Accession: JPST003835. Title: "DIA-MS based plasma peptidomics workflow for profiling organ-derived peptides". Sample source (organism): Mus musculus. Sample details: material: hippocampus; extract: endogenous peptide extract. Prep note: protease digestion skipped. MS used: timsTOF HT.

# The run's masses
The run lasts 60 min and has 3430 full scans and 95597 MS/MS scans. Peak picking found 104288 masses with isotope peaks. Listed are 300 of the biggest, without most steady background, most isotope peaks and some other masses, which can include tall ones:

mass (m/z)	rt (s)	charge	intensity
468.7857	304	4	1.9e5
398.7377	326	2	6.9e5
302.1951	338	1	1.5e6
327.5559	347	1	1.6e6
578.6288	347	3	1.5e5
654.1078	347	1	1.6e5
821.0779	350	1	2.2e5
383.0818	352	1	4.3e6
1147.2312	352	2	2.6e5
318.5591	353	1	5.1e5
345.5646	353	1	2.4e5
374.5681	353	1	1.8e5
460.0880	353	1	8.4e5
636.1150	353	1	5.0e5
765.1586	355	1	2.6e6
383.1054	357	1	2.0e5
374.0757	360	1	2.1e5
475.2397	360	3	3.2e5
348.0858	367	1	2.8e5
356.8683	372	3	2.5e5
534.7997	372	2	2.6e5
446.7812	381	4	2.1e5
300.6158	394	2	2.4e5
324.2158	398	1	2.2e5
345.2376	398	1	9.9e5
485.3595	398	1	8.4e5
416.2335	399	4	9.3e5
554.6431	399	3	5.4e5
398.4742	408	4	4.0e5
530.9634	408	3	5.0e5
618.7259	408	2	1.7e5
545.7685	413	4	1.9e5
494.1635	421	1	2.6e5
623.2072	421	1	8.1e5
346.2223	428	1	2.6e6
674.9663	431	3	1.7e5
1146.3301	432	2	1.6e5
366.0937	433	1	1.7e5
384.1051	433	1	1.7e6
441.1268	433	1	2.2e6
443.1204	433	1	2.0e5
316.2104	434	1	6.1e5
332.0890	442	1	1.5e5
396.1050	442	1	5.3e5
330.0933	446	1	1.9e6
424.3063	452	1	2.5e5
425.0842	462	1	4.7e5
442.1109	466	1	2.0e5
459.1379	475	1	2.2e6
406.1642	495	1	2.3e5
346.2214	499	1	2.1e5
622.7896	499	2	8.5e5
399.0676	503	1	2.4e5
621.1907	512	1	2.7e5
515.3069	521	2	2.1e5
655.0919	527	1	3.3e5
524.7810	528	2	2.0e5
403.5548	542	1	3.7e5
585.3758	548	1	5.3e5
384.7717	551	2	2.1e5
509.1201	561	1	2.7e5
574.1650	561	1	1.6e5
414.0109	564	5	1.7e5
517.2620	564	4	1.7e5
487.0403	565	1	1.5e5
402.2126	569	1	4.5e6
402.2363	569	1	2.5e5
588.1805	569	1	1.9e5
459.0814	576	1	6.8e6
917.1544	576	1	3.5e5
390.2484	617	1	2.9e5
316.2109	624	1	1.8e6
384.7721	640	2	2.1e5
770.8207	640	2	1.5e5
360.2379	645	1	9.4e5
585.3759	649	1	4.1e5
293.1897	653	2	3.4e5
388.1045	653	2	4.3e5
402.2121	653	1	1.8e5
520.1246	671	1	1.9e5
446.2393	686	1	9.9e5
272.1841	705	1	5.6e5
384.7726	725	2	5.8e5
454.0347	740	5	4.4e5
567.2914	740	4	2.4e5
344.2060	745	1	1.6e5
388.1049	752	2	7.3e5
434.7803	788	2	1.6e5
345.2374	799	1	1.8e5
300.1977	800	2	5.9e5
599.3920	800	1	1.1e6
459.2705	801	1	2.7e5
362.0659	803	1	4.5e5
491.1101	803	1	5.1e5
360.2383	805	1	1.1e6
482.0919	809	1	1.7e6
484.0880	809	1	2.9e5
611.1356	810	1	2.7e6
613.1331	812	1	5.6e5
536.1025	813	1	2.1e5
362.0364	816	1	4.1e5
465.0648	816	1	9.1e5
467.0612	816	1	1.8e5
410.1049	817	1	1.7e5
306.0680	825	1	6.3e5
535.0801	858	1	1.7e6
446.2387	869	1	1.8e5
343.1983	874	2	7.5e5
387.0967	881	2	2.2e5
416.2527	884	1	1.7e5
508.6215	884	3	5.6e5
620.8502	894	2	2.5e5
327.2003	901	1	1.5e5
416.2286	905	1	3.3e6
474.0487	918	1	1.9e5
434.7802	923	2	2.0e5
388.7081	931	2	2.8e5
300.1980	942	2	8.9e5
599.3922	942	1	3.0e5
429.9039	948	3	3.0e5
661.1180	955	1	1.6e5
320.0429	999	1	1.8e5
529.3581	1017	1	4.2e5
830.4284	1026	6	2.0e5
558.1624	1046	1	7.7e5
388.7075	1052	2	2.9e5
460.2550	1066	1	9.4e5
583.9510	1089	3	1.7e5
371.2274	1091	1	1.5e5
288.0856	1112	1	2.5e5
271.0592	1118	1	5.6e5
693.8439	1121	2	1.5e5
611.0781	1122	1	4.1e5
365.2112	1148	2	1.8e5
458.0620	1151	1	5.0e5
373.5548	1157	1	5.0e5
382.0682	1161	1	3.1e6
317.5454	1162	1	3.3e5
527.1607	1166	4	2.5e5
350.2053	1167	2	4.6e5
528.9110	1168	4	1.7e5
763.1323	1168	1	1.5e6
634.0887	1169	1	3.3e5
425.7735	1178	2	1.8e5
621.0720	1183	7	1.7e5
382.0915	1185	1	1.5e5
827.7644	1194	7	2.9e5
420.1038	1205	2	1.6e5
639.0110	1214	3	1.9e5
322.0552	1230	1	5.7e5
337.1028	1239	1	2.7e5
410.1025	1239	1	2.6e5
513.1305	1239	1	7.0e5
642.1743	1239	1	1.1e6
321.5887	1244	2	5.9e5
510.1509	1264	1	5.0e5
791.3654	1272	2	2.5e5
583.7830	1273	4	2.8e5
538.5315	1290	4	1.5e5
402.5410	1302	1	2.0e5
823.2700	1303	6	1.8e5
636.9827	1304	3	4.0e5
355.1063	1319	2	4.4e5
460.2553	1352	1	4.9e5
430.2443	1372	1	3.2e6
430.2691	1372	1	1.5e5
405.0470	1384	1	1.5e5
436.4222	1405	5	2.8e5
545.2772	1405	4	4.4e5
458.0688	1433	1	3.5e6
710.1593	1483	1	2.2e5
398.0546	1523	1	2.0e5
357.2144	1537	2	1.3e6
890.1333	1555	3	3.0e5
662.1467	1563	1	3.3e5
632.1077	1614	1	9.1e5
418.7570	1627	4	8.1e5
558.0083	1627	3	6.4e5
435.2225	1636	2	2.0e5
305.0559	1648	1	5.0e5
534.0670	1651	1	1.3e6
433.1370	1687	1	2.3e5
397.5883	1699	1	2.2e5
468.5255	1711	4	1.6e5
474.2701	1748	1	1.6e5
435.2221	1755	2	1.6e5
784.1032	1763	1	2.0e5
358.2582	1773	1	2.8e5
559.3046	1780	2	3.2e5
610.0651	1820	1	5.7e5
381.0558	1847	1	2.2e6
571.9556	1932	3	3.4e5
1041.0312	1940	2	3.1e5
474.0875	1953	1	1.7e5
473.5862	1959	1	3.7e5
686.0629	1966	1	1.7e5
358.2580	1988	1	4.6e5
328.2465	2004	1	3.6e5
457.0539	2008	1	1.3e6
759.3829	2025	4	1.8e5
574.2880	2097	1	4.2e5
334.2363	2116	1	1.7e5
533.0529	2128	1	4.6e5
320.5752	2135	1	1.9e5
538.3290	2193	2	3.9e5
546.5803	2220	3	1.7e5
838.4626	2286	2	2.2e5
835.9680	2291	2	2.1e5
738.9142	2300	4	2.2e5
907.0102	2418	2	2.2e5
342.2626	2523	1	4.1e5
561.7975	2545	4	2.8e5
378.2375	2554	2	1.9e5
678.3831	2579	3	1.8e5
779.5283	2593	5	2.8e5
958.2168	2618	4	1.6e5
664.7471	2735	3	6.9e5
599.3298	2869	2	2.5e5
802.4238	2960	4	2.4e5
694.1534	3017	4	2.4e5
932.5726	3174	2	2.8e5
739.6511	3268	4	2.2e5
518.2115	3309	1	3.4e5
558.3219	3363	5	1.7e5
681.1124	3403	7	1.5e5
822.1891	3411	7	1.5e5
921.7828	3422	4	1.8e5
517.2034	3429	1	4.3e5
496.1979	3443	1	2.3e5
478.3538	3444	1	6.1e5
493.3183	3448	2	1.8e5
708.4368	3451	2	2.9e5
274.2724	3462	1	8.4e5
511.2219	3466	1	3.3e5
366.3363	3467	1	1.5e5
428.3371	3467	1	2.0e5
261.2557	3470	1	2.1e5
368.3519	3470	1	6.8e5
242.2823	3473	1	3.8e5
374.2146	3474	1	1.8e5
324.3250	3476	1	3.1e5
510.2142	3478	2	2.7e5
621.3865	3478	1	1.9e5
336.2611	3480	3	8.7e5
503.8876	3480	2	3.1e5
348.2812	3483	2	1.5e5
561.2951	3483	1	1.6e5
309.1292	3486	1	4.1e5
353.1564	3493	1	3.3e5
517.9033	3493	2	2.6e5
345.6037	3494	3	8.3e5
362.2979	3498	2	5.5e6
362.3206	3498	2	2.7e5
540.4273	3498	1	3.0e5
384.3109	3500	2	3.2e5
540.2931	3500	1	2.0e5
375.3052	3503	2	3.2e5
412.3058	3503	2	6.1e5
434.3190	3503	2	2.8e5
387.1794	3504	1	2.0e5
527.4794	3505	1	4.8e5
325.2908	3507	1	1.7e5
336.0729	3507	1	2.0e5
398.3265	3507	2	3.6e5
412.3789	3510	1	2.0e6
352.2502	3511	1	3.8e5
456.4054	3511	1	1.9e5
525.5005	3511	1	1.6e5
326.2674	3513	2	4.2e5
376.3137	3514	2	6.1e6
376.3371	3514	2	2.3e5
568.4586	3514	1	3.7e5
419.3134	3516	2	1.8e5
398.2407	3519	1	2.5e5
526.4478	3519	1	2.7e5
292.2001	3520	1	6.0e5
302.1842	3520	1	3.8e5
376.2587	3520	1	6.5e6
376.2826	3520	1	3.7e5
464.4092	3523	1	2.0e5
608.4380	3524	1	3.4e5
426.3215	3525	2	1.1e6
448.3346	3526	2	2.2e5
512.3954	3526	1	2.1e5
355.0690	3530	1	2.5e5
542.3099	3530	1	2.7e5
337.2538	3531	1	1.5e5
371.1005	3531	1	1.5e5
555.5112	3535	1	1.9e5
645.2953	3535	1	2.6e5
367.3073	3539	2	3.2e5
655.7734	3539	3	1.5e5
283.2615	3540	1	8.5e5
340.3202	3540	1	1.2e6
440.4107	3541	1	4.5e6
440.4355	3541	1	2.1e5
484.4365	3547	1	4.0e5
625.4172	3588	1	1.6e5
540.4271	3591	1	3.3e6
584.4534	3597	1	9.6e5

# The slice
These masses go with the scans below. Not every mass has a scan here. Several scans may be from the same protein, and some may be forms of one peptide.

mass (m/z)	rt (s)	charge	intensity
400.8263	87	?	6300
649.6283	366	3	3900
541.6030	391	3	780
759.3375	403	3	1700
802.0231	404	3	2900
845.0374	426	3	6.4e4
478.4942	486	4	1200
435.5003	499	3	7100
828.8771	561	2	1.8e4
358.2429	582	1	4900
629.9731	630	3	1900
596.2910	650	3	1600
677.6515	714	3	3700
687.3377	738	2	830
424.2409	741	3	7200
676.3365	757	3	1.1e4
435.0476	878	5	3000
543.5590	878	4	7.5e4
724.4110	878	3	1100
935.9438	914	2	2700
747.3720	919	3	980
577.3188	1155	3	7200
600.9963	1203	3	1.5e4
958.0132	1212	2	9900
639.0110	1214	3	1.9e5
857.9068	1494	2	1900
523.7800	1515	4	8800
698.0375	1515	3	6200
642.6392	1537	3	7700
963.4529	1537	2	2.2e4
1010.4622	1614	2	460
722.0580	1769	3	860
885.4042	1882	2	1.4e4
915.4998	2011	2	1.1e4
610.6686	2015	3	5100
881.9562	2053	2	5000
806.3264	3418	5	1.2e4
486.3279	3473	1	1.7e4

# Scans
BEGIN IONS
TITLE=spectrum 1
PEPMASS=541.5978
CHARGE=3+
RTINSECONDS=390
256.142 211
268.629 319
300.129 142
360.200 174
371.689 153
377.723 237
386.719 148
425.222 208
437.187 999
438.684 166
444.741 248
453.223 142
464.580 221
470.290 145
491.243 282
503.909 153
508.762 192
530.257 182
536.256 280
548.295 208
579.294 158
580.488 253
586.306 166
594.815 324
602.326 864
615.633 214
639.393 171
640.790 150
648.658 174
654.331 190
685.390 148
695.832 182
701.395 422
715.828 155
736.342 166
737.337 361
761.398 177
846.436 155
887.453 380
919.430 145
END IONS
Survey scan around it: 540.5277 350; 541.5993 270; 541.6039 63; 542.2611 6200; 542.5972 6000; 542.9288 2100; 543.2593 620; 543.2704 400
Annotated peaks:
b4	437.187
y5	602.326
y6	701.395
y8	887.453
b5^2+	268.629
b5	536.256
y9^2+	508.762
b7	736.342
y7^2+	386.719
internal NGQ	300.129
Putative peptide: HNGQVAEDAVSRPKD, 99%
From: Neurosecretory protein VGF (Vgf, Q0VGU4)

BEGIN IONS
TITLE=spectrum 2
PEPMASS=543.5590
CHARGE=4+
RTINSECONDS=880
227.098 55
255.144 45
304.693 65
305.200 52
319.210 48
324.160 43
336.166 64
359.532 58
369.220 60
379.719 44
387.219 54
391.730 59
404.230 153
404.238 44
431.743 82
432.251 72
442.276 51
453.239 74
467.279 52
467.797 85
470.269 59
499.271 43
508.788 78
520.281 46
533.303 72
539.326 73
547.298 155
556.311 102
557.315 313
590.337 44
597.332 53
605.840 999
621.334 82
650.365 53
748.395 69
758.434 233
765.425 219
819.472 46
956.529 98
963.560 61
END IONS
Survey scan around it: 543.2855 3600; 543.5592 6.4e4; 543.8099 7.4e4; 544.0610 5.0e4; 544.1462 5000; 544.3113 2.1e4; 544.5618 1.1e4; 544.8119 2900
Annotated peaks:
y12^2+	605.840
y11^2+	557.315
b7	765.425
y12^3+	404.230
b8^2+	431.743
y6	621.334
y10^2+	508.788
y4	453.239
b5	539.326
b7-NH3	748.395
internal PTH	336.166
b13^3+	470.269
y12-NH3^2+	597.332
b4	442.276
y2	255.144
internal PPPRAA	590.337
Putative peptide: KKNAPPEPVPPPRAAPAPTHV, 99%
From: Neurosecretory protein VGF (Vgf, Q0VGU4)

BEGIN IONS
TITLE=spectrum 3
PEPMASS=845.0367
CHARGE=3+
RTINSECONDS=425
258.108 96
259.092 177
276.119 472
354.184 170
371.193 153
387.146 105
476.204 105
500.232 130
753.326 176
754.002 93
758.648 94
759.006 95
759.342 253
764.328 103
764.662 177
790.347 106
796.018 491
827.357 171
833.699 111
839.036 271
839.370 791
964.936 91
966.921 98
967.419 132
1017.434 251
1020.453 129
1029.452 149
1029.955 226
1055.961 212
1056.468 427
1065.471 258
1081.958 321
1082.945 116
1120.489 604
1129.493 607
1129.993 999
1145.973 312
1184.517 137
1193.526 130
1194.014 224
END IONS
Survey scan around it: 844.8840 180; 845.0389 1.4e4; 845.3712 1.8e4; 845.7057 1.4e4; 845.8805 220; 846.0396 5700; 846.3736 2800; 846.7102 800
Annotated peaks:
b18^2+ isotope	1129.993
parent-NH3^3+	839.370
b18^2+	1129.493
b18-H2O^2+	1120.489
y2	276.119
b17-NH3^2+	1056.468
y17^2+	1081.958
y18^2+	1145.973
parent-H2O^3+	839.036
y16^2+	1017.434
b16^2+ isotope	1029.955
y19-NH3^2+	1194.014
b17-H2O^2+	1055.961
y2-NH3	259.092
y18^3+ isotope	764.662
b3	371.193
b16^2+	1029.452
b19-H2O^2+	1184.517
y15^2+ isotope	967.419
b19^2+	1193.526
b4	500.232
b16-H2O^2+	1020.453
y3-H2O	387.146
y4	476.204
y18^3+	764.328
y15^2+	966.921
y2-H2O	258.108
b15^2+	964.936
Putative peptide: ELQETQQERENEREEEAEQE, 90%
From: Neurosecretory protein VGF (Vgf, Q0VGU4)

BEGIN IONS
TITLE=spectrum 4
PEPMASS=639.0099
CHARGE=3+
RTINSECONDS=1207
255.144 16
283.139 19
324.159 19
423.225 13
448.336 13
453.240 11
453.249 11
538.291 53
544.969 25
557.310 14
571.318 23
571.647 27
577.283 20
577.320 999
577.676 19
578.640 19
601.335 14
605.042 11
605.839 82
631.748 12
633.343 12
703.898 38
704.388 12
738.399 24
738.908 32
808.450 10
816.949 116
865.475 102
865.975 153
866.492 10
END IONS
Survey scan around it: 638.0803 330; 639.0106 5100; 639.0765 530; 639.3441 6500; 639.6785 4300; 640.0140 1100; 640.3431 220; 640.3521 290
Relative to scan 2, the neutral mass is about 256.20 Da lighter. Shared peaks include scan 2's y2, y4, y11^2+ and y12^2+.
Annotated peaks:
y17^3+	577.320
y17^2+ isotope	865.975
y16^2+	816.949
y17^2+	865.475
y12^2+	605.839
y14^2+	703.898
y16^3+	544.969
b3	283.139
y2	255.144
y11^2+	557.310
internal PEPV	423.225
parent-NH3^3+	633.343
y4	453.249
Putative peptide: NAPPEPVPPPRAAPAPTHV, 90%
From: Neurosecretory protein VGF (Vgf, Q0VGU4)

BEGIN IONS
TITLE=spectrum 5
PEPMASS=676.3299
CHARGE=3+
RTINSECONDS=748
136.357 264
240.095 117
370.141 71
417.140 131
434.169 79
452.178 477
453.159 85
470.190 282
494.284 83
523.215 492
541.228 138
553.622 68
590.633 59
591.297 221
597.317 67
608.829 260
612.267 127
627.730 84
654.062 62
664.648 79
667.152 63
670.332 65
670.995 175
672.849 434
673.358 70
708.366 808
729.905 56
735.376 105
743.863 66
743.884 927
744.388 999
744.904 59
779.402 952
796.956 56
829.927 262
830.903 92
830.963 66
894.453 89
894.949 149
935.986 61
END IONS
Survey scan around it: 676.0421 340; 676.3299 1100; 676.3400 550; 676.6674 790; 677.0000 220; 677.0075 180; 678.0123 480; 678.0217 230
Annotated peaks:
y13^2+ isotope	744.388
y14^2+	779.402
y13^2+	743.884
y12^2+	708.366
b5-H2O	523.215
b4-H2O	452.178
y11^2+	672.849
b4	470.190
y15^2+	829.927
y16^2+ isotope	894.949
b5	541.228
b6	612.267
b2	240.095
y13-NH3^2+	735.376
y16^2+	894.453
b4-NH3	453.159
y15^3+	553.622
parent-H2O^3+	670.332
Putative peptide: (pyro)-QQETAAAETETRTHTLTR, 90%
From: Neurosecretory protein VGF (Vgf, Q0VGU4)

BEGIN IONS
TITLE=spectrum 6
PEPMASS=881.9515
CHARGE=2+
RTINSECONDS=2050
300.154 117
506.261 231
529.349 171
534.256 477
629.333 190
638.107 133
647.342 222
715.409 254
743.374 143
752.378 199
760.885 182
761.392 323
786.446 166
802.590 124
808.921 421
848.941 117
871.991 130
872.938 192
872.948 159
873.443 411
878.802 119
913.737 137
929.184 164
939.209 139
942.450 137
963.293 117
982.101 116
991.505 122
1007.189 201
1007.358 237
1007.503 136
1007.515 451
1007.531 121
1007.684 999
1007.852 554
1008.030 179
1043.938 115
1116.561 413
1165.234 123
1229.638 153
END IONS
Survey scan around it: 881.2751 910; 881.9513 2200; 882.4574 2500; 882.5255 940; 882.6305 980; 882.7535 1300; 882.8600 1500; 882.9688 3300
Annotated peaks:
b5	534.256
b16^2+	808.921
y11	1116.561
parent-NH3^2+	873.443
b8	761.392
y6	715.409
a5	506.261
b6	647.342
b15^2+	752.378
b6-H2O	629.333
y15^2+	760.885
y4	529.349
y7	786.446
parent-H2O^2+	872.948
y12	1229.638
b8-H2O	743.374
b3	300.154
Putative peptide: LEGSFLGGSEAGERLLQ, 99%
From: Neurosecretory protein VGF (Vgf, Q0VGU4)

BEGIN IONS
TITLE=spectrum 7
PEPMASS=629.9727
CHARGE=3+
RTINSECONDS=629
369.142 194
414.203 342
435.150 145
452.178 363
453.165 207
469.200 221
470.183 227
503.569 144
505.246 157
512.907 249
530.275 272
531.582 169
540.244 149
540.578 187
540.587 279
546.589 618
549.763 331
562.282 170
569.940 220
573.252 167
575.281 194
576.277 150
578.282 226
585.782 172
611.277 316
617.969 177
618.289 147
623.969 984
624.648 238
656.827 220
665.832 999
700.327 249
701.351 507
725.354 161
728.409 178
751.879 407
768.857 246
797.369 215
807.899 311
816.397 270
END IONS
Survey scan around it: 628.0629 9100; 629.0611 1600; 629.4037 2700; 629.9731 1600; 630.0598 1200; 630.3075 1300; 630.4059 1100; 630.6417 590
Annotated peaks:
y12^2+	665.832
parent-H2O^3+	623.969
y13^2+	701.351
y14^2+	751.879
b6-H2O	611.277
y9^2+	530.275
y15^2+	816.397
b7	700.327
b14-H2O^2+	768.857
b4-NH3	470.183
b4-H2O	469.200
y12-H2O^2+	656.827
b3-NH3	369.142
y6	728.409
b5-H2O	540.244
Putative peptide: QQETAAAETETRTHTLT, 90%
From: Neurosecretory protein VGF (Vgf, Q0VGU4)

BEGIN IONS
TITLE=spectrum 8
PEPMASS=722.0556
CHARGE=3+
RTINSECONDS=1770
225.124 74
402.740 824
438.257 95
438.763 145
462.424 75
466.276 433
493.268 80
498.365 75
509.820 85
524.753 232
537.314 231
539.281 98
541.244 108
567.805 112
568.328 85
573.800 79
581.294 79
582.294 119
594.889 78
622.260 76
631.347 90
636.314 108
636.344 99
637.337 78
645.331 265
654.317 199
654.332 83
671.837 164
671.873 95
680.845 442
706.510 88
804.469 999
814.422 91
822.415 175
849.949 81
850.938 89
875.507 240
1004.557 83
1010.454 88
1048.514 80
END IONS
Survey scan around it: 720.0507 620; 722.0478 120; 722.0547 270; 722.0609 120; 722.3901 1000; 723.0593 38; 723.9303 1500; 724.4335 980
Annotated peaks:
y8	804.469
y8^2+	402.740
b13^2+	680.845
y4	466.276
b12^2+	645.331
y9	875.507
b10^2+	524.753
y5	537.314
b6	654.317
b8	822.415
b13-H2O^2+	671.837
b5	541.244
b6-H2O	636.314
internal PEIQA	539.281
y9^2+	438.257
y13^2+	671.873
b16^2+	814.422
b17^2+	849.949
b10	1048.514
b11^2+	581.294
Putative peptide: SQTHSLPAPEIQAPAVAPPRP, 90%
From: Neurosecretory protein VGF (Vgf, Q0VGU4)

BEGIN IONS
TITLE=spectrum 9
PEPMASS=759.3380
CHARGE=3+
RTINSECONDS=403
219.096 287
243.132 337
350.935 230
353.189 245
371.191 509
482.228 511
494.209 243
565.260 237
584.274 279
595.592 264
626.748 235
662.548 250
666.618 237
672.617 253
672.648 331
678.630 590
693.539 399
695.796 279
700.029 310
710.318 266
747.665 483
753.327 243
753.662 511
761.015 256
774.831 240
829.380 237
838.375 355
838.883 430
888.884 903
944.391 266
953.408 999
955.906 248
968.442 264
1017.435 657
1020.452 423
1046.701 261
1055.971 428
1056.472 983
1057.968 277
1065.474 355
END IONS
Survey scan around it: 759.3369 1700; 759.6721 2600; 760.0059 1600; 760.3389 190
Relative to scan 3, this peptide measures about 257.10 Da lighter. The peaks in common include scan 3's b3. Shifted by that mass, divided by the ion's charge: that scan's b4 to 243.132 (b2 here), y16^2+ to 888.884 (y14^2+ here), y17^2+ to 953.408 (y15^2+ here), y18^2+ to 1017.435 (y16^2+ here), y18^3+ to 678.630 (y16^3+ here).
Annotated peaks:
y15^2+	953.408
b17-NH3^2+	1056.472
y14^2+	888.884
y16^2+	1017.435
y16^3+	678.630
b4-H2O	482.228
parent-NH3^3+	753.662
b3	371.191
b17-H2O^2+	1055.971
b16-H2O^2+	1020.452
y17-NH3^2+	1065.474
b2	243.132
y2	219.096
y15-H2O^2+	944.391
b8-H2O	968.442
y8-H2O^2+	494.209
parent-H2O^3+	753.327
Putative peptide: ELQETQQERENEREEEAE, 90%
From: Neurosecretory protein VGF (Vgf, Q0VGU4)

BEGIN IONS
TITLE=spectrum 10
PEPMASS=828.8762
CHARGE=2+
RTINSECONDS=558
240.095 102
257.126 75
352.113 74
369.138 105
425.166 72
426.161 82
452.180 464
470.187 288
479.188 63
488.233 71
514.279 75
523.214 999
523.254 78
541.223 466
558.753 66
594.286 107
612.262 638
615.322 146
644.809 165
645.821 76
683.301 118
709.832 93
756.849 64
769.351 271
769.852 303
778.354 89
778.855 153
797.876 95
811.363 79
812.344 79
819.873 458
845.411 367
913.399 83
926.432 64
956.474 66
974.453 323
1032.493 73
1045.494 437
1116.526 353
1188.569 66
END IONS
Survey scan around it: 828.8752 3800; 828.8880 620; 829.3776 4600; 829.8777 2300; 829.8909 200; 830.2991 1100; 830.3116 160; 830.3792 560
Against scan 5, this peptide measures about 370.23 Da lighter. The peaks in common include that scan's b2, b4, b5 and b6. Moved by the same mass, divided by the ion's charge: that scan's y12^2+ to 523.254 (y9^2+ here), y14^2+ to 594.286 (y11^2+ here), y15^2+ to 644.809 (y12^2+ here).
Annotated peaks:
b5-H2O	523.214
b6	612.262
b5	541.223
b4-H2O	452.180
parent-H2O^2+	819.873
y9	1045.494
y7	845.411
y10	1116.526
y8	974.453
b14^2+ isotope	769.852
b4	470.187
b14^2+	769.351
y12^2+	644.809
y5	615.322
b7	683.301
y11^2+	594.286
b3	369.138
b2	240.095
b9	913.399
b8	812.344
y9^2+	523.254
y2	257.126
y4	514.279
b3-NH3	352.113
Putative peptide: (pyro)-QQETAAAETETRTHT, 99%
From: Neurosecretory protein VGF (Vgf, Q0VGU4)

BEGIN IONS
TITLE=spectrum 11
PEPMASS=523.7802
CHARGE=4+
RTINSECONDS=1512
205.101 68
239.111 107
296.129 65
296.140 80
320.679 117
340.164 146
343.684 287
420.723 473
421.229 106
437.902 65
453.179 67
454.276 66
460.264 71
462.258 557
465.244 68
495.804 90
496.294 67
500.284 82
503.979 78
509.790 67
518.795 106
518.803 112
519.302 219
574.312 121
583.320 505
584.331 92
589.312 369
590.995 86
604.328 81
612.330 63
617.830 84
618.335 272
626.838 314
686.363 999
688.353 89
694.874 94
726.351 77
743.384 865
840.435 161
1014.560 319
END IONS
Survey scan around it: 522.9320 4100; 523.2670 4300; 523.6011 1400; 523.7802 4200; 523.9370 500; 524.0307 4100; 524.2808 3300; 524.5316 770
Annotated peaks:
y5	686.363
y6	743.384
b8^2+	462.258
b10^2+	583.320
y7^2+	420.723
y4	589.312
b11^2+	626.838
y5^2+	343.684
y7	840.435
b3	340.164
b10-H2O^2+	574.312
b2	239.111
b9^2+	518.795
b13-H2O^2+	694.874
b11-H2O^2+	617.830
y6-NH3	726.351
y3	460.264
y1	205.101
b9-H2O^2+	509.790
Putative peptide: THTLTRVNLESPGPERVW, 99%
From: Neurosecretory protein VGF (Vgf, Q0VGU4)

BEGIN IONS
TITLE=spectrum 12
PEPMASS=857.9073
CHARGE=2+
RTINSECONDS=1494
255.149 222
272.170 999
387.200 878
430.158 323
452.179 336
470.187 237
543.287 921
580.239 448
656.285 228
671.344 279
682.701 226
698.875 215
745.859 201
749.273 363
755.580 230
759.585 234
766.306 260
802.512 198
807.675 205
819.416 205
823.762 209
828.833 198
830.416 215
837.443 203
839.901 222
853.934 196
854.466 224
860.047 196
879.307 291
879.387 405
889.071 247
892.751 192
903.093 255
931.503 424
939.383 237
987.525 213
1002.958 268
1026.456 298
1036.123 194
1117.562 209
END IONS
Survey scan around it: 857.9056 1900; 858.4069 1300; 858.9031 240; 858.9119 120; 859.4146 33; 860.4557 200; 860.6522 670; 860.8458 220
Annotated peaks:
y2	272.170
y5	543.287
y3	387.200
b5-H2O	580.239
y8	931.503
b8-H2O	879.387
b4-H2O	452.179
internal DQGE	430.158
b9-H2O	1026.456
y6	671.344
b7-H2O	766.306
b4	470.187
y2-NH3	255.149
y10	1117.562
Putative peptide: EPQDQGELFQGVDPR, 99%
From: Neurosecretory protein VGF (Vgf, Q0VGU4)

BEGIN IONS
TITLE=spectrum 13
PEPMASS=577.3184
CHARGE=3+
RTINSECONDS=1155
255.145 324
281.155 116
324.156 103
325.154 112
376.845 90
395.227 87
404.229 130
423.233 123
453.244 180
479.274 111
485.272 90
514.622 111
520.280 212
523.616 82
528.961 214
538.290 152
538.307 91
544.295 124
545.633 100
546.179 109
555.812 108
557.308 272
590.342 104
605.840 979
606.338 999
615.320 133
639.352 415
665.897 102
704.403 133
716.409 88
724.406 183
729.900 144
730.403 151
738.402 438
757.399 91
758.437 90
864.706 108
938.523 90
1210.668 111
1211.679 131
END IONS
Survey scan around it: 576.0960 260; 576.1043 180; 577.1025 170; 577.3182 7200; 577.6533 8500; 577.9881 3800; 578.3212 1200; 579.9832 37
Against scan 4, the neutral mass is about 185.07 Da lighter. The peaks in common include scan 4's y2, y4, y11^2+ and y12^2+.
Annotated peaks:
y12^2+ isotope	606.338
y12^2+	605.840
b15^2+	738.402
b13^2+	639.352
y2	255.145
y11^2+	557.308
b5	520.280
y4	453.244
y12 isotope	1211.679
y12	1210.668
internal PPPRAA	590.342
b3	324.156
Putative peptide: PPEPVPPPRAAPAPTHV, 90%
From: Neurosecretory protein VGF (Vgf, Q0VGU4)

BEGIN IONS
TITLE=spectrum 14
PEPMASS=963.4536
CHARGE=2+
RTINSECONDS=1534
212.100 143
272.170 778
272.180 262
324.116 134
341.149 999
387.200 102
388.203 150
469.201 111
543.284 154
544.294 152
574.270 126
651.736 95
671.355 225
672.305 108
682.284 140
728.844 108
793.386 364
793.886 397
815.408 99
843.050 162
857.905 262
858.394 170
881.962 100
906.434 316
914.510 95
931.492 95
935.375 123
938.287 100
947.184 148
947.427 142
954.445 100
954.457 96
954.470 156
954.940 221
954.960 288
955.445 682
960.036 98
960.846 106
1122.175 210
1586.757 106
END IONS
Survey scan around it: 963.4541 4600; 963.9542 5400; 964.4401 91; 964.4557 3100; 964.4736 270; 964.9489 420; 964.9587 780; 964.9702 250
Compared with scan 12, this peptide measures about 211.09 Da heavier. Recurring here: scan 12's y2, y3, y5, y6 and y8.
Annotated peaks:
b3	341.149
y2	272.170
y14^2+ isotope	793.886
y14^2+	793.386
y16^2+	906.434
y15^2+	857.905
y6	671.355
parent-NH3^2+	954.940
y5	543.284
b2	212.100
b3-NH3	324.116
y12-NH3^2+	672.305
y3	387.200
parent-H2O^2+	954.445
y8	931.492
Putative peptide: NPEPQDQGELFQGVDPR, 99%
From: Neurosecretory protein VGF (Vgf, Q0VGU4)

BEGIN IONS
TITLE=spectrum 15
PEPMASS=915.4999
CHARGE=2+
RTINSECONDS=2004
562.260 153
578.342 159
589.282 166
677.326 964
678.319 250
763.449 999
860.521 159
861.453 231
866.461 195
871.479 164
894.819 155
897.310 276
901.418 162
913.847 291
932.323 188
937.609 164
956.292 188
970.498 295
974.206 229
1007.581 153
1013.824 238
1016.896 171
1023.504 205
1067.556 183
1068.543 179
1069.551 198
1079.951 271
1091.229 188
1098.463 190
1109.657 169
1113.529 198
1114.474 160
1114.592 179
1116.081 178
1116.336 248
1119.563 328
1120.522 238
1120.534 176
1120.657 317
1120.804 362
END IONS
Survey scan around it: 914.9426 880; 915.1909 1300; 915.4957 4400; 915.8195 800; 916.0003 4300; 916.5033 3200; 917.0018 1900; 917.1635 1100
Annotated peaks:
b7	763.449
y6	677.326
y9	970.498
y10	1067.556
y5-H2O	562.260
Putative peptide: VPERAPLPPPVPSQFQA, 60%
From: Neurosecretory protein VGF (Vgf, Q0VGU4), if the peptide is right

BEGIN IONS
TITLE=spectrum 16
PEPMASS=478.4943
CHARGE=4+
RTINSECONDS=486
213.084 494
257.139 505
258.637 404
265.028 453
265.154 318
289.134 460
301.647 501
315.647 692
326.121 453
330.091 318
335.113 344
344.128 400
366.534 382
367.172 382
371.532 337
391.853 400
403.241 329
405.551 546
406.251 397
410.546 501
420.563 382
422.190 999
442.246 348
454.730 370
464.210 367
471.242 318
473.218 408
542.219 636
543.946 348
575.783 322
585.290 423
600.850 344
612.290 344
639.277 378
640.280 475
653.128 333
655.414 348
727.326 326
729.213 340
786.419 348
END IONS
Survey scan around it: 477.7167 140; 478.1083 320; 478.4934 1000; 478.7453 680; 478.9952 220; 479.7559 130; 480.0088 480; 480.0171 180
Annotated peaks:
b3	422.190
b5^2+	315.647
a2	257.139
y4	473.218
b5-H2O	612.290
y10-H2O^2+	575.783
Putative peptide: HFHHALPPARHHPDLE, 60%
From: Neurosecretory protein VGF (Vgf, Q0VGU4), if the peptide is right

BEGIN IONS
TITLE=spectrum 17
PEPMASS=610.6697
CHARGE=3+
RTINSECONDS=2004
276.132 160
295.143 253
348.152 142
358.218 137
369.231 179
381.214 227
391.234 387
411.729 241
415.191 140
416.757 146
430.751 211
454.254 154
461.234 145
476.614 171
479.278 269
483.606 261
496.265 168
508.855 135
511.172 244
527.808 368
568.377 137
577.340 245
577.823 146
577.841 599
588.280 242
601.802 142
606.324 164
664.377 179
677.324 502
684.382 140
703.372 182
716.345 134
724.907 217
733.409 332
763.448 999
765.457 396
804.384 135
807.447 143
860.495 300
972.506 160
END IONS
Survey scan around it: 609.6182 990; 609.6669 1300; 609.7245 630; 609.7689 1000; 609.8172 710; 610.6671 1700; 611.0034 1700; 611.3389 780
Annotated peaks:
b7	763.448
y6	677.324
internal PPPV	391.234
b10^2+	527.808
b14^2+	733.409
b8	860.495
b9^2+	479.278
b11^2+	577.340
internal PSQFQ	588.280
internal PVPS	381.214
b8^2+	430.751
internal PERAPL	664.377
internal PPVPSQ	606.324
y3-NH3	348.152
Putative peptide: VPERAPLPPPVPSQFQA, 90%
From: Neurosecretory protein VGF (Vgf, Q0VGU4)

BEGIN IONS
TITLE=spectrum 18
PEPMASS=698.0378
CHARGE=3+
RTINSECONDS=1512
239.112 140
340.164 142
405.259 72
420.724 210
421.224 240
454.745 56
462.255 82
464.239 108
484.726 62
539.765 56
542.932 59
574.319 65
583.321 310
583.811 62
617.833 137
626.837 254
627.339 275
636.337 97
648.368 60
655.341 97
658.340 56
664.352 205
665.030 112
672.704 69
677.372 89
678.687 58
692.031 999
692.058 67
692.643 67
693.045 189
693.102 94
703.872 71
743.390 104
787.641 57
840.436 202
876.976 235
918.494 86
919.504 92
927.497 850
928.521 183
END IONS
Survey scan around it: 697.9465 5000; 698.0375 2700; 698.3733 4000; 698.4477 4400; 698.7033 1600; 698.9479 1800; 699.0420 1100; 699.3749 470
Same neutral mass as scan 11, at another charge and at about the same time. The peaks in common include scan 11's b2, b3, b8^2+, b10^2+, b11^2+, y6, y7 and y7^2+.
Annotated peaks:
parent-H2O^3+	692.031
y16^2+	927.497
b10^2+	583.321
b11^2+ isotope	627.339
b11^2+	626.837
y15^2+	876.976
y7^2+	420.724
y17^3+	664.352
y7	840.436
b3	340.164
b2	239.112
b11-H2O^2+	617.833
y8^2+	464.239
y6	743.390
y16-H2O^2+	918.494
b8^2+	462.255
b13^2+	703.872
b10-H2O^2+	574.319
Putative peptide: THTLTRVNLESPGPERVW, 90%
From: Neurosecretory protein VGF (Vgf, Q0VGU4)

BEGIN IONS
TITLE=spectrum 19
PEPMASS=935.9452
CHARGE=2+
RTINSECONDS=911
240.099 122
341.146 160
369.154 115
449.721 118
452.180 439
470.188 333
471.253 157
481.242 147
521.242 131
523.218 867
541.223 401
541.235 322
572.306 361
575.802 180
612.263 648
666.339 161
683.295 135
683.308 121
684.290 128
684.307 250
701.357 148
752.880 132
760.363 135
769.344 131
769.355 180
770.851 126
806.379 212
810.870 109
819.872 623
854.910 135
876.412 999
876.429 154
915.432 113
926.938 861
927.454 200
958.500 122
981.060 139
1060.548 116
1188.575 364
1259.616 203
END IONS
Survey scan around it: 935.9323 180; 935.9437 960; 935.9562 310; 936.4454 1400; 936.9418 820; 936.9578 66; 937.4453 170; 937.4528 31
Relative to scan 5, this peptide measures about 156.09 Da lighter. The peaks in common include that scan's b2, b4, b5 and b6. Shifted by that mass, divided by the ion's charge: that scan's y14^2+ to 701.357 (y13^2+ here).
Annotated peaks:
b16^2+	876.412
b5-H2O	523.218
parent-H2O^2+	926.938
b6	612.263
b15^2+	819.872
b4-H2O	452.180
b5	541.223
y10	1188.575
y5	572.306
b4	470.188
y11	1259.616
a3	341.146
y4	471.253
y13^2+	701.357
b7	683.295
b14^2+	769.344
b2	240.099
y8	958.500
b15-H2O^2+	810.870
Putative peptide: (pyro)-QQETAAAETETRTHTLT, 99%
From: Neurosecretory protein VGF (Vgf, Q0VGU4)

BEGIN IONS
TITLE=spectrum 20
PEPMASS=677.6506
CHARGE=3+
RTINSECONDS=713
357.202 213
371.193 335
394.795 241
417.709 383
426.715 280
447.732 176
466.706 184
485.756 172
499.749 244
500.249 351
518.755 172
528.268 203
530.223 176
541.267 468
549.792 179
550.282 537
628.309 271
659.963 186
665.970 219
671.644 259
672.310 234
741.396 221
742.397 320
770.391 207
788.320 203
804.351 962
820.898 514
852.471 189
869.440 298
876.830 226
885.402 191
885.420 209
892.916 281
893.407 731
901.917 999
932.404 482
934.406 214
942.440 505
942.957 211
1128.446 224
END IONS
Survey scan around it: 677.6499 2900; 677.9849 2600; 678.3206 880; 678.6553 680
Annotated peaks:
y15^2+	901.917
y6	804.351
y15-NH3^2+	893.407
b10^2+	550.282
b14^2+	820.898
b16^2+	942.440
y7	932.404
b10-H2O^2+	541.267
b7^2+	371.193
b8	869.440
y15-H2O^2+	892.916
b8-NH3^2+	426.715
b6	628.309
parent-H2O^3+	671.644
b9^2+	499.749
b7	741.396
b15^2+	885.420
y7^2+	466.706
y4-NH3	530.223
Putative peptide: DLGGRELQETQQERENE, 99%
From: Neurosecretory protein VGF (Vgf, Q0VGU4)

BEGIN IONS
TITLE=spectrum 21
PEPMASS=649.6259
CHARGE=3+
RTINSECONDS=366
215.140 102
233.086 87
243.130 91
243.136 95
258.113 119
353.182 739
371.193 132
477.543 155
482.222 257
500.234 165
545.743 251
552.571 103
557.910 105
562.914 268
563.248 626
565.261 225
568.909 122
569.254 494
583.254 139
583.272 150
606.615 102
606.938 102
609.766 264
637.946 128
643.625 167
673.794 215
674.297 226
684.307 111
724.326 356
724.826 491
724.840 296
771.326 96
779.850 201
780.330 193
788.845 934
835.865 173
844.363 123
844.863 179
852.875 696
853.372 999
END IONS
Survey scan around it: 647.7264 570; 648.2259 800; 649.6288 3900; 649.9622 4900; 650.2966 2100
Relative to scan 9, this peptide measures about 329.14 Da lighter. Recurring here: scan 9's b2 and b3. Shifted by that mass, divided by the ion's charge: scan 9's y14^2+ to 724.326 (y11^2+ here), y15^2+ to 788.845 (y12^2+ here), y16^2+ to 852.875 (y13^2+ here).
Annotated peaks:
y13^2+ isotope	853.372
y12^2+	788.845
b3-H2O	353.182
y13^2+	852.875
y11^2+ isotope	724.826
y11^2+	724.326
y9^2+	609.766
b4-H2O	482.222
y8^2+	545.743
y10^2+ isotope	674.297
y10^2+	673.794
y12-H2O^2+	779.850
y12-NH3^2+	780.330
y13-NH3^2+ isotope	844.863
parent-H2O^3+	643.625
b4	500.234
b5-H2O	583.272
b3	371.193
y13-NH3^2+	844.363
b11-H2O^2+	684.307
a2	215.140
y14^3+	606.615
b2	243.136
Putative peptide: ELQETQQERENEREE, 90%
From: Neurosecretory protein VGF (Vgf, Q0VGU4)

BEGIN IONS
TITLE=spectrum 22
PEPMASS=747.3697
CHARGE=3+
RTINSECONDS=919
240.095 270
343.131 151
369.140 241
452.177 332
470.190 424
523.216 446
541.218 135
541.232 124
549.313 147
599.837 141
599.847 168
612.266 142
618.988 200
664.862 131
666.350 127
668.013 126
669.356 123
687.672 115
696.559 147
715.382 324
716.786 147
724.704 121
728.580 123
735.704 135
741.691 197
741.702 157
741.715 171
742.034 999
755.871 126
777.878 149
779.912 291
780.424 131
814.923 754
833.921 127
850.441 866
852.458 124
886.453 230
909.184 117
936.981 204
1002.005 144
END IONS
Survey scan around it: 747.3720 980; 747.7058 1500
Relative to scan 5, the neutral mass is about 213.12 Da heavier. Shared peaks include scan 5's b2, b4, b5 and b6. Moved by the same mass, divided by the ion's charge: that scan's y12^2+ to 814.923 (y14^2+ here), y13^2+ to 850.441 (y15^2+ here).
Annotated peaks:
y15^2+	850.441
y14^2+	814.923
b5-H2O	523.216
b4	470.190
b4-H2O	452.177
b2	240.095
b3	369.140
parent-NH3^3+	741.691
y9^2+	549.313
b6	612.266
y10^2+	599.837
b5	541.232
Putative peptide: (pyro)-QQETAAAETETRTHTLTRVN, 90%
From: Neurosecretory protein VGF (Vgf, Q0VGU4)

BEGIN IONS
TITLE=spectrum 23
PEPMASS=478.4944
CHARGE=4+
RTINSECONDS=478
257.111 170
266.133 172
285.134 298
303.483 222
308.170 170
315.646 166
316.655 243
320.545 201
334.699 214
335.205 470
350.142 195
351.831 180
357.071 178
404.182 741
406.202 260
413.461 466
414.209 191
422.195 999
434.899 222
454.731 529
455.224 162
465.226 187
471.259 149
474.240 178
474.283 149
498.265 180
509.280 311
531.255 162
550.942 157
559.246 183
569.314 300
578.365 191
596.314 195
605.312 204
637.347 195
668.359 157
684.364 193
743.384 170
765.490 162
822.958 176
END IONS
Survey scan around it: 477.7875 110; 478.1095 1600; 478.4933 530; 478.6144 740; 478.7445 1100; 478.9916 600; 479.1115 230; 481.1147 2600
Annotated peaks:
b3	422.195
b3-H2O	404.182
b2	285.134
internal HPD	350.142
b4	559.246
parent-NH3^4+	474.240
b6	743.384
b5^2+	315.646
a4	531.255
b14^3+	550.942
Putative peptide: HFHHALPPARHHPDLE, 90%
From: Neurosecretory protein VGF (Vgf, Q0VGU4)

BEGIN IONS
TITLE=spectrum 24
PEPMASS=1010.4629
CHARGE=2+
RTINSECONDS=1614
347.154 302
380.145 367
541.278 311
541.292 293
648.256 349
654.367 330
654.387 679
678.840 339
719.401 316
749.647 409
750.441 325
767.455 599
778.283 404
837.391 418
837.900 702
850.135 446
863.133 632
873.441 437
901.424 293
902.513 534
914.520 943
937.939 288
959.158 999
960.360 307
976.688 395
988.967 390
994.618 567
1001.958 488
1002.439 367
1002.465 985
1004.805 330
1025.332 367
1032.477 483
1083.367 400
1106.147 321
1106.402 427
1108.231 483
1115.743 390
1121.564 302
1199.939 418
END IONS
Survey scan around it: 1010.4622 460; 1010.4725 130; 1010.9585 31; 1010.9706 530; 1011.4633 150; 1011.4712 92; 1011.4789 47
Annotated peaks:
parent-NH3^2+ isotope	1002.465
b8	914.520
b15^2+ isotope	837.900
b7	767.455
parent-NH3^2+	1001.958
y11	1106.402
b15^2+	837.391
y7	648.256
b6	654.367
b5	541.278
y4	347.154
b17^2+	901.424
Putative peptide: ARQNALLFAEEEDGEAGAE, 90%
From: Neurosecretory protein VGF (Vgf, Q0VGU4)

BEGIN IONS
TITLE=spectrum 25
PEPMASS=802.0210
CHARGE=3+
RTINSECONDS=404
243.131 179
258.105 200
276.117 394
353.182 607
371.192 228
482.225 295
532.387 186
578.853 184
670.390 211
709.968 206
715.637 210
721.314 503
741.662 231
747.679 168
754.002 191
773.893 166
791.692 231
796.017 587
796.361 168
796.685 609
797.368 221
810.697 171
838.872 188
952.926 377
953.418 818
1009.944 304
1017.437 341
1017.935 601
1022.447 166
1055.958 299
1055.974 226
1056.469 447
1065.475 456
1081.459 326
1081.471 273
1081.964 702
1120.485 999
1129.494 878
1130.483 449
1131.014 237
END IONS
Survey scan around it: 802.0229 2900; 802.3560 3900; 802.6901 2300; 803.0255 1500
Compared with scan 9, the neutral mass is about 128.05 Da heavier. Shared peaks include that scan's b2 and b3. Moved by the same mass, divided by the ion's charge: that scan's y14^2+ to 952.926 (y15^2+ here), y15^2+ to 1017.437 (y16^2+ here), y16^2+ to 1081.459 (y17^2+ here), y16^3+ to 721.314 (y17^3+ here).
Annotated peaks:
b18-H2O^2+	1120.485
b18^2+	1129.494
y17^2+ isotope	1081.964
b3-H2O	353.182
y16^2+ isotope	1017.935
parent-H2O^3+	796.017
y17^3+	721.314
b17-NH3^2+	1056.469
y2	276.117
y15^2+	952.926
y16^2+	1017.437
y17^2+	1081.459
b4-H2O	482.225
b3	371.192
b17-H2O^2+	1055.974
y2-H2O	258.105
b2	243.131
parent-NH3^3+	796.361
Putative peptide: ELQETQQERENEREEEAEQ, 90%
From: Neurosecretory protein VGF (Vgf, Q0VGU4)

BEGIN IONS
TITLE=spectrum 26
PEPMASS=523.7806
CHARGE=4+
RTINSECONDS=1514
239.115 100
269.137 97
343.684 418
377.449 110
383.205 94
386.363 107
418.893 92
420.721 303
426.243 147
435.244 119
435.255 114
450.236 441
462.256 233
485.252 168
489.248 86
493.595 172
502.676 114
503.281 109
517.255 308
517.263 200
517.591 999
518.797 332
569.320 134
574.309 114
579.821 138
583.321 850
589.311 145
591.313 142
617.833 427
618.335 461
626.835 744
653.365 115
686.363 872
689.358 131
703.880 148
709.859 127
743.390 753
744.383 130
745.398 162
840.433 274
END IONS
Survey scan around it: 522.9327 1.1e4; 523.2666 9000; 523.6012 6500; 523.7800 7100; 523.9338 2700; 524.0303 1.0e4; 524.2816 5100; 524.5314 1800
The same precursor as scan 11 and at about the same time. Shared peaks include that scan's b10^2+, b11^2+, y4, y5, y5^2+, y6, y7 and y7^2+.
Annotated peaks:
y5	686.363
b10^2+	583.321
y6	743.390
b11^2+	626.835
b11-H2O^2+ isotope	618.335
b11-H2O^2+	617.833
y5^2+	343.684
b9^2+	518.797
y7^2+	420.721
y7	840.433
b8^2+	462.256
b13^2+	703.880
y4	589.311
b10-H2O^2+	574.309
b2	239.115
internal PER	383.205
Putative peptide: THTLTRVNLESPGPERVW, 90%
From: Neurosecretory protein VGF (Vgf, Q0VGU4)

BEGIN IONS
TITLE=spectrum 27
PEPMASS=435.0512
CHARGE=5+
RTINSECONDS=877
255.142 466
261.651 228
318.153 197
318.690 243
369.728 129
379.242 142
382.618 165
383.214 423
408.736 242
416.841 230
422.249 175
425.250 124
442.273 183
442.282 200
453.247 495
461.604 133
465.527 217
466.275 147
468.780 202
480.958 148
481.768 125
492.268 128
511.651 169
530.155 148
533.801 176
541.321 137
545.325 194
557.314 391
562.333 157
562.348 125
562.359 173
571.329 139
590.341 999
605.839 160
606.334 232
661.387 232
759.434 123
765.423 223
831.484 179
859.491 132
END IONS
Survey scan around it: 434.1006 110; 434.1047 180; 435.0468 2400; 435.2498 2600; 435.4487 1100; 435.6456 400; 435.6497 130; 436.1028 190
The same neutral mass as scan 2, in a different charge state and at about the same time. Shared peaks include that scan's b4, b7, y2, y4, y11^2+ and y12^2+.
Annotated peaks:
internal PPPRAA	590.341
y4	453.247
y2	255.142
b7^2+	383.214
y11^2+	557.314
b6^2+	318.690
b5-NH3^2+	261.651
b7	765.423
b4	442.273
internal PPRA	422.249
y12^2+	605.839
b4-NH3	425.250
Putative peptide: KKNAPPEPVPPPRAAPAPTHV, 90%
From: Neurosecretory protein VGF (Vgf, Q0VGU4)

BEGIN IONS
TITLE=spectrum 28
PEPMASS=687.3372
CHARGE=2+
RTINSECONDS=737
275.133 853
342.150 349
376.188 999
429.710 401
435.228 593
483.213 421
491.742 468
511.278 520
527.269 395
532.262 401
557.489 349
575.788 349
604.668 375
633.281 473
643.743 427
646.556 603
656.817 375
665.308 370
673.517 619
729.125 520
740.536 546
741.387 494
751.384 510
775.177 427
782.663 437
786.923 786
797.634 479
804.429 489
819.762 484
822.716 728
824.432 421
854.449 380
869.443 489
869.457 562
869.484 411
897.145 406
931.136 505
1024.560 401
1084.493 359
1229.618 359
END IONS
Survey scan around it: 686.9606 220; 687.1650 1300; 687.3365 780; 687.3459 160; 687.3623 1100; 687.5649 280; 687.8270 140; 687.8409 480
Against scan 20, this peptide measures about 657.27 Da lighter. Shared peaks include that scan's b7 and b8. Shifted by that mass: that scan's y7 to 275.133 (y2 here).
Annotated peaks:
y3	376.188
y2	275.133
b8^2+	435.228
b7	741.387
b8	869.443
y5	633.281
Putative peptide: DLGGRELQETQQ, 90%
From: Neurosecretory protein VGF (Vgf, Q0VGU4)

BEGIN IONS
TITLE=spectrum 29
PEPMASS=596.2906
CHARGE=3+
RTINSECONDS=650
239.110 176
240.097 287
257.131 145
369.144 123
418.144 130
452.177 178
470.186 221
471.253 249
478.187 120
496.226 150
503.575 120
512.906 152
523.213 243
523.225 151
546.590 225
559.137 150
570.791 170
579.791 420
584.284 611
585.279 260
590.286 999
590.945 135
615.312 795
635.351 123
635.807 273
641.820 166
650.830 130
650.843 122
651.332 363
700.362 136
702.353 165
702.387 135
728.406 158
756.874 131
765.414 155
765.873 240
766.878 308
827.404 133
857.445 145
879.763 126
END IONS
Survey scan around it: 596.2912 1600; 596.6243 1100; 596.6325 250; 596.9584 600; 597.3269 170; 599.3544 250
Compared with scan 7, this peptide measures about 101.05 Da lighter. Shifted by that mass, divided by the ion's charge: scan 7's y12^2+ to 615.312 (y11^2+ here), y13^2+ to 650.830 (y12^2+ here), y15^2+ to 765.873 (y14^2+ here).
Annotated peaks:
parent-H2O^3+	590.286
y11^2+	615.312
y10^2+	579.791
b2-NH3	240.097
y4	471.253
y14^2+	765.873
b4-NH3	470.186
b2-H2O	239.110
y10-H2O^2+	570.791
y12-H2O^2+	641.820
y6	728.406
y7	857.445
y14-H2O^2+	756.874
y12^2+	650.830
b3-NH3	369.144
Putative peptide: QQETAAAETETRTHTL, 90%
From: Neurosecretory protein VGF (Vgf, Q0VGU4)

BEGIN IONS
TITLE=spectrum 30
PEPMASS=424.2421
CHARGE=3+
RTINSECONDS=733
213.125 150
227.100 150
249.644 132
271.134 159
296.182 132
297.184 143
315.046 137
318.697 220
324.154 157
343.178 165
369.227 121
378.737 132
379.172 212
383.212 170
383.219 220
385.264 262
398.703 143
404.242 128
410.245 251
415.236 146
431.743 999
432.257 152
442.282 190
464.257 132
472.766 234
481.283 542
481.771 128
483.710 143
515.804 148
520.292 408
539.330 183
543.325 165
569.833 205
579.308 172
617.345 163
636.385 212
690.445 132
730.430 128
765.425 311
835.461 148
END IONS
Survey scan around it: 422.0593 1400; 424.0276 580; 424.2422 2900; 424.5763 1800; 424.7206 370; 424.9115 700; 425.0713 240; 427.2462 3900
Compared with scan 2, the neutral mass is about 900.50 Da lighter. Shared peaks include that scan's b4, b5, b7 and b8^2+.
Annotated peaks:
b8^2+	431.743
b9^2+	481.283
b7	765.425
b9-NH3^2+	472.766
b6^2+	318.697
b7^2+	383.219
b6	636.385
b4	442.282
b5	539.330
y6-H2O	617.345
y2	213.125
Putative peptide: KKNAPPEPVPPP, 99%
From: Neurosecretory protein VGF (Vgf, Q0VGU4)

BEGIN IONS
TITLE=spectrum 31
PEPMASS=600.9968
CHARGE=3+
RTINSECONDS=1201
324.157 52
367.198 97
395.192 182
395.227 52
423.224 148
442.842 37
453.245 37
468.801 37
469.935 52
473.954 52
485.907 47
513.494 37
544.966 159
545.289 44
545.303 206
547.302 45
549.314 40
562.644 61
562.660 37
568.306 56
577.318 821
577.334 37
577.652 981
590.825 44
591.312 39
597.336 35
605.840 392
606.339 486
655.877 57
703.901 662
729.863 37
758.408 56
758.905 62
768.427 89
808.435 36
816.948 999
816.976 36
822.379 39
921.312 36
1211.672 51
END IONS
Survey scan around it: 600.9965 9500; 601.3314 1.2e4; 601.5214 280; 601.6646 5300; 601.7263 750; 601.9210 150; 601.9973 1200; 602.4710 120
Compared with scan 13, the neutral mass is about 71.04 Da heavier. The peaks in common include scan 13's y4 and y12^2+. Moved by the same mass: that scan's b3 to 395.192 (b4 here), b5 to 591.312 (b6 here).
Annotated peaks:
y16^2+	816.948
y17^3+ isotope	577.652
y17^3+	577.318
y14^2+	703.901
y12^2+ isotope	606.339
y12^2+	605.840
y16^3+ isotope	545.303
b4	395.192
y16^3+	544.966
internal PEPV	423.224
a4	367.198
y15^2+	768.427
internal PPE	324.157
b12^2+	590.825
b6	591.312
y4	453.245
y16-NH3^2+	808.435
y12-NH3^2+	597.336
Putative peptide: APPEPVPPPRAAPAPTHV, 90%
From: Neurosecretory protein VGF (Vgf, Q0VGU4)

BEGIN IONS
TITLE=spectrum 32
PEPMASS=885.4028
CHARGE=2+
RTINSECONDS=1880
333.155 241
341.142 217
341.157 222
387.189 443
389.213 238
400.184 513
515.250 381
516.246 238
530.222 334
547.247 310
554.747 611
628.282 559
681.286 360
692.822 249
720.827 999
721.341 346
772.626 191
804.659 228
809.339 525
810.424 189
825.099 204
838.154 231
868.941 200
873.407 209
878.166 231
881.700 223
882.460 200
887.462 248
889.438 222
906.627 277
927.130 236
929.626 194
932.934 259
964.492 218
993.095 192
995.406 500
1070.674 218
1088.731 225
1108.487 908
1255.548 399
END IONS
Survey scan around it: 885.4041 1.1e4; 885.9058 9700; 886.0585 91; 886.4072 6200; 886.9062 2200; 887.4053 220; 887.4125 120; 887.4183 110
Compared with scan 14, this peptide measures about 156.10 Da lighter. The peaks in common include scan 14's b3. Shifted by that mass: that scan's y5 to 387.189 (y4 here), y6 to 515.250 (y5 here).
Annotated peaks:
b10	1108.487
b7	809.339
internal QGVD	400.184
b9	995.406
y4	387.189
b11	1255.548
y5	515.250
b6	681.286
internal FQG	333.155
b3	341.142
Putative peptide: NPEPQDQGELFQGVDP, 90%
From: Neurosecretory protein VGF (Vgf, Q0VGU4)

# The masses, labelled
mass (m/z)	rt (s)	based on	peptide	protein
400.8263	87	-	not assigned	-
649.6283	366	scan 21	ELQETQQERENEREE	Vgf
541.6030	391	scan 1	HNGQVAEDAVSRPKD	Vgf
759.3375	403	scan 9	ELQETQQERENEREEEAE	Vgf
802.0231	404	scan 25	ELQETQQERENEREEEAEQ	Vgf
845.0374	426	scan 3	ELQETQQERENEREEEAEQE	Vgf
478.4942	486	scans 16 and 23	HFHHALPPARHHPDLE	Vgf
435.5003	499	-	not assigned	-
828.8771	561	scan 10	(pyro)-QQETAAAETETRTHT	Vgf
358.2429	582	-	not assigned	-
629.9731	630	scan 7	QQETAAAETETRTHTLT	Vgf
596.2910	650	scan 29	QQETAAAETETRTHTL	Vgf
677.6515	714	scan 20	DLGGRELQETQQERENE	Vgf
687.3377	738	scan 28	DLGGRELQETQQ	Vgf
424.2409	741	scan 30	KKNAPPEPVPPP	Vgf
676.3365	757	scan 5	(pyro)-QQETAAAETETRTHTLTR	Vgf
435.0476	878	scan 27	KKNAPPEPVPPPRAAPAPTHV	Vgf
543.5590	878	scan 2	KKNAPPEPVPPPRAAPAPTHV	Vgf
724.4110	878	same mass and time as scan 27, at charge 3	KKNAPPEPVPPPRAAPAPTHV	Vgf
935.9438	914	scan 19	(pyro)-QQETAAAETETRTHTLT	Vgf
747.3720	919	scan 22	(pyro)-QQETAAAETETRTHTLTRVN	Vgf
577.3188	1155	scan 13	PPEPVPPPRAAPAPTHV	Vgf
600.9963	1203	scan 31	APPEPVPPPRAAPAPTHV	Vgf
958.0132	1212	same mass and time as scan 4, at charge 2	NAPPEPVPPPRAAPAPTHV	Vgf
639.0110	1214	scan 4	NAPPEPVPPPRAAPAPTHV	Vgf
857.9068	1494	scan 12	EPQDQGELFQGVDPR	Vgf
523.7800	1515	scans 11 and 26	THTLTRVNLESPGPERVW	Vgf
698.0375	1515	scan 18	THTLTRVNLESPGPERVW	Vgf
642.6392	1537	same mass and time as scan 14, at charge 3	NPEPQDQGELFQGVDPR	Vgf
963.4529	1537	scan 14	NPEPQDQGELFQGVDPR	Vgf
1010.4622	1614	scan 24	ARQNALLFAEEEDGEAGAE	Vgf
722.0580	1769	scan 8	SQTHSLPAPEIQAPAVAPPRP	Vgf
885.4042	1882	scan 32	NPEPQDQGELFQGVDP	Vgf
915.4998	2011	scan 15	VPERAPLPPPVPSQFQA (uncertain)	Vgf, if the peptide is right
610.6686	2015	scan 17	VPERAPLPPPVPSQFQA	Vgf
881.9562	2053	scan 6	LEGSFLGGSEAGERLLQ	Vgf
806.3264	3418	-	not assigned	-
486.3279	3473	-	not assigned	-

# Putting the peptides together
- Scans 1, 2, 3, 4, 5, 6, 7, 8, 9, 10, 11, 12, 13, 14, 17, 18, 19, 20, 21, 22, 23, 24, 25, 26, 27, 28, 29, 30, 31 and 32: 26 peptides of Neurosecretory protein VGF (Vgf, Q0VGU4). These scans cover residues 40-54, 65-81, 123-143, 180-209, 220-236, 285-301, 348-372, 401-419, 487-507 and 567-582 of its 617 residues. Scans 15 and 16 may belong here too.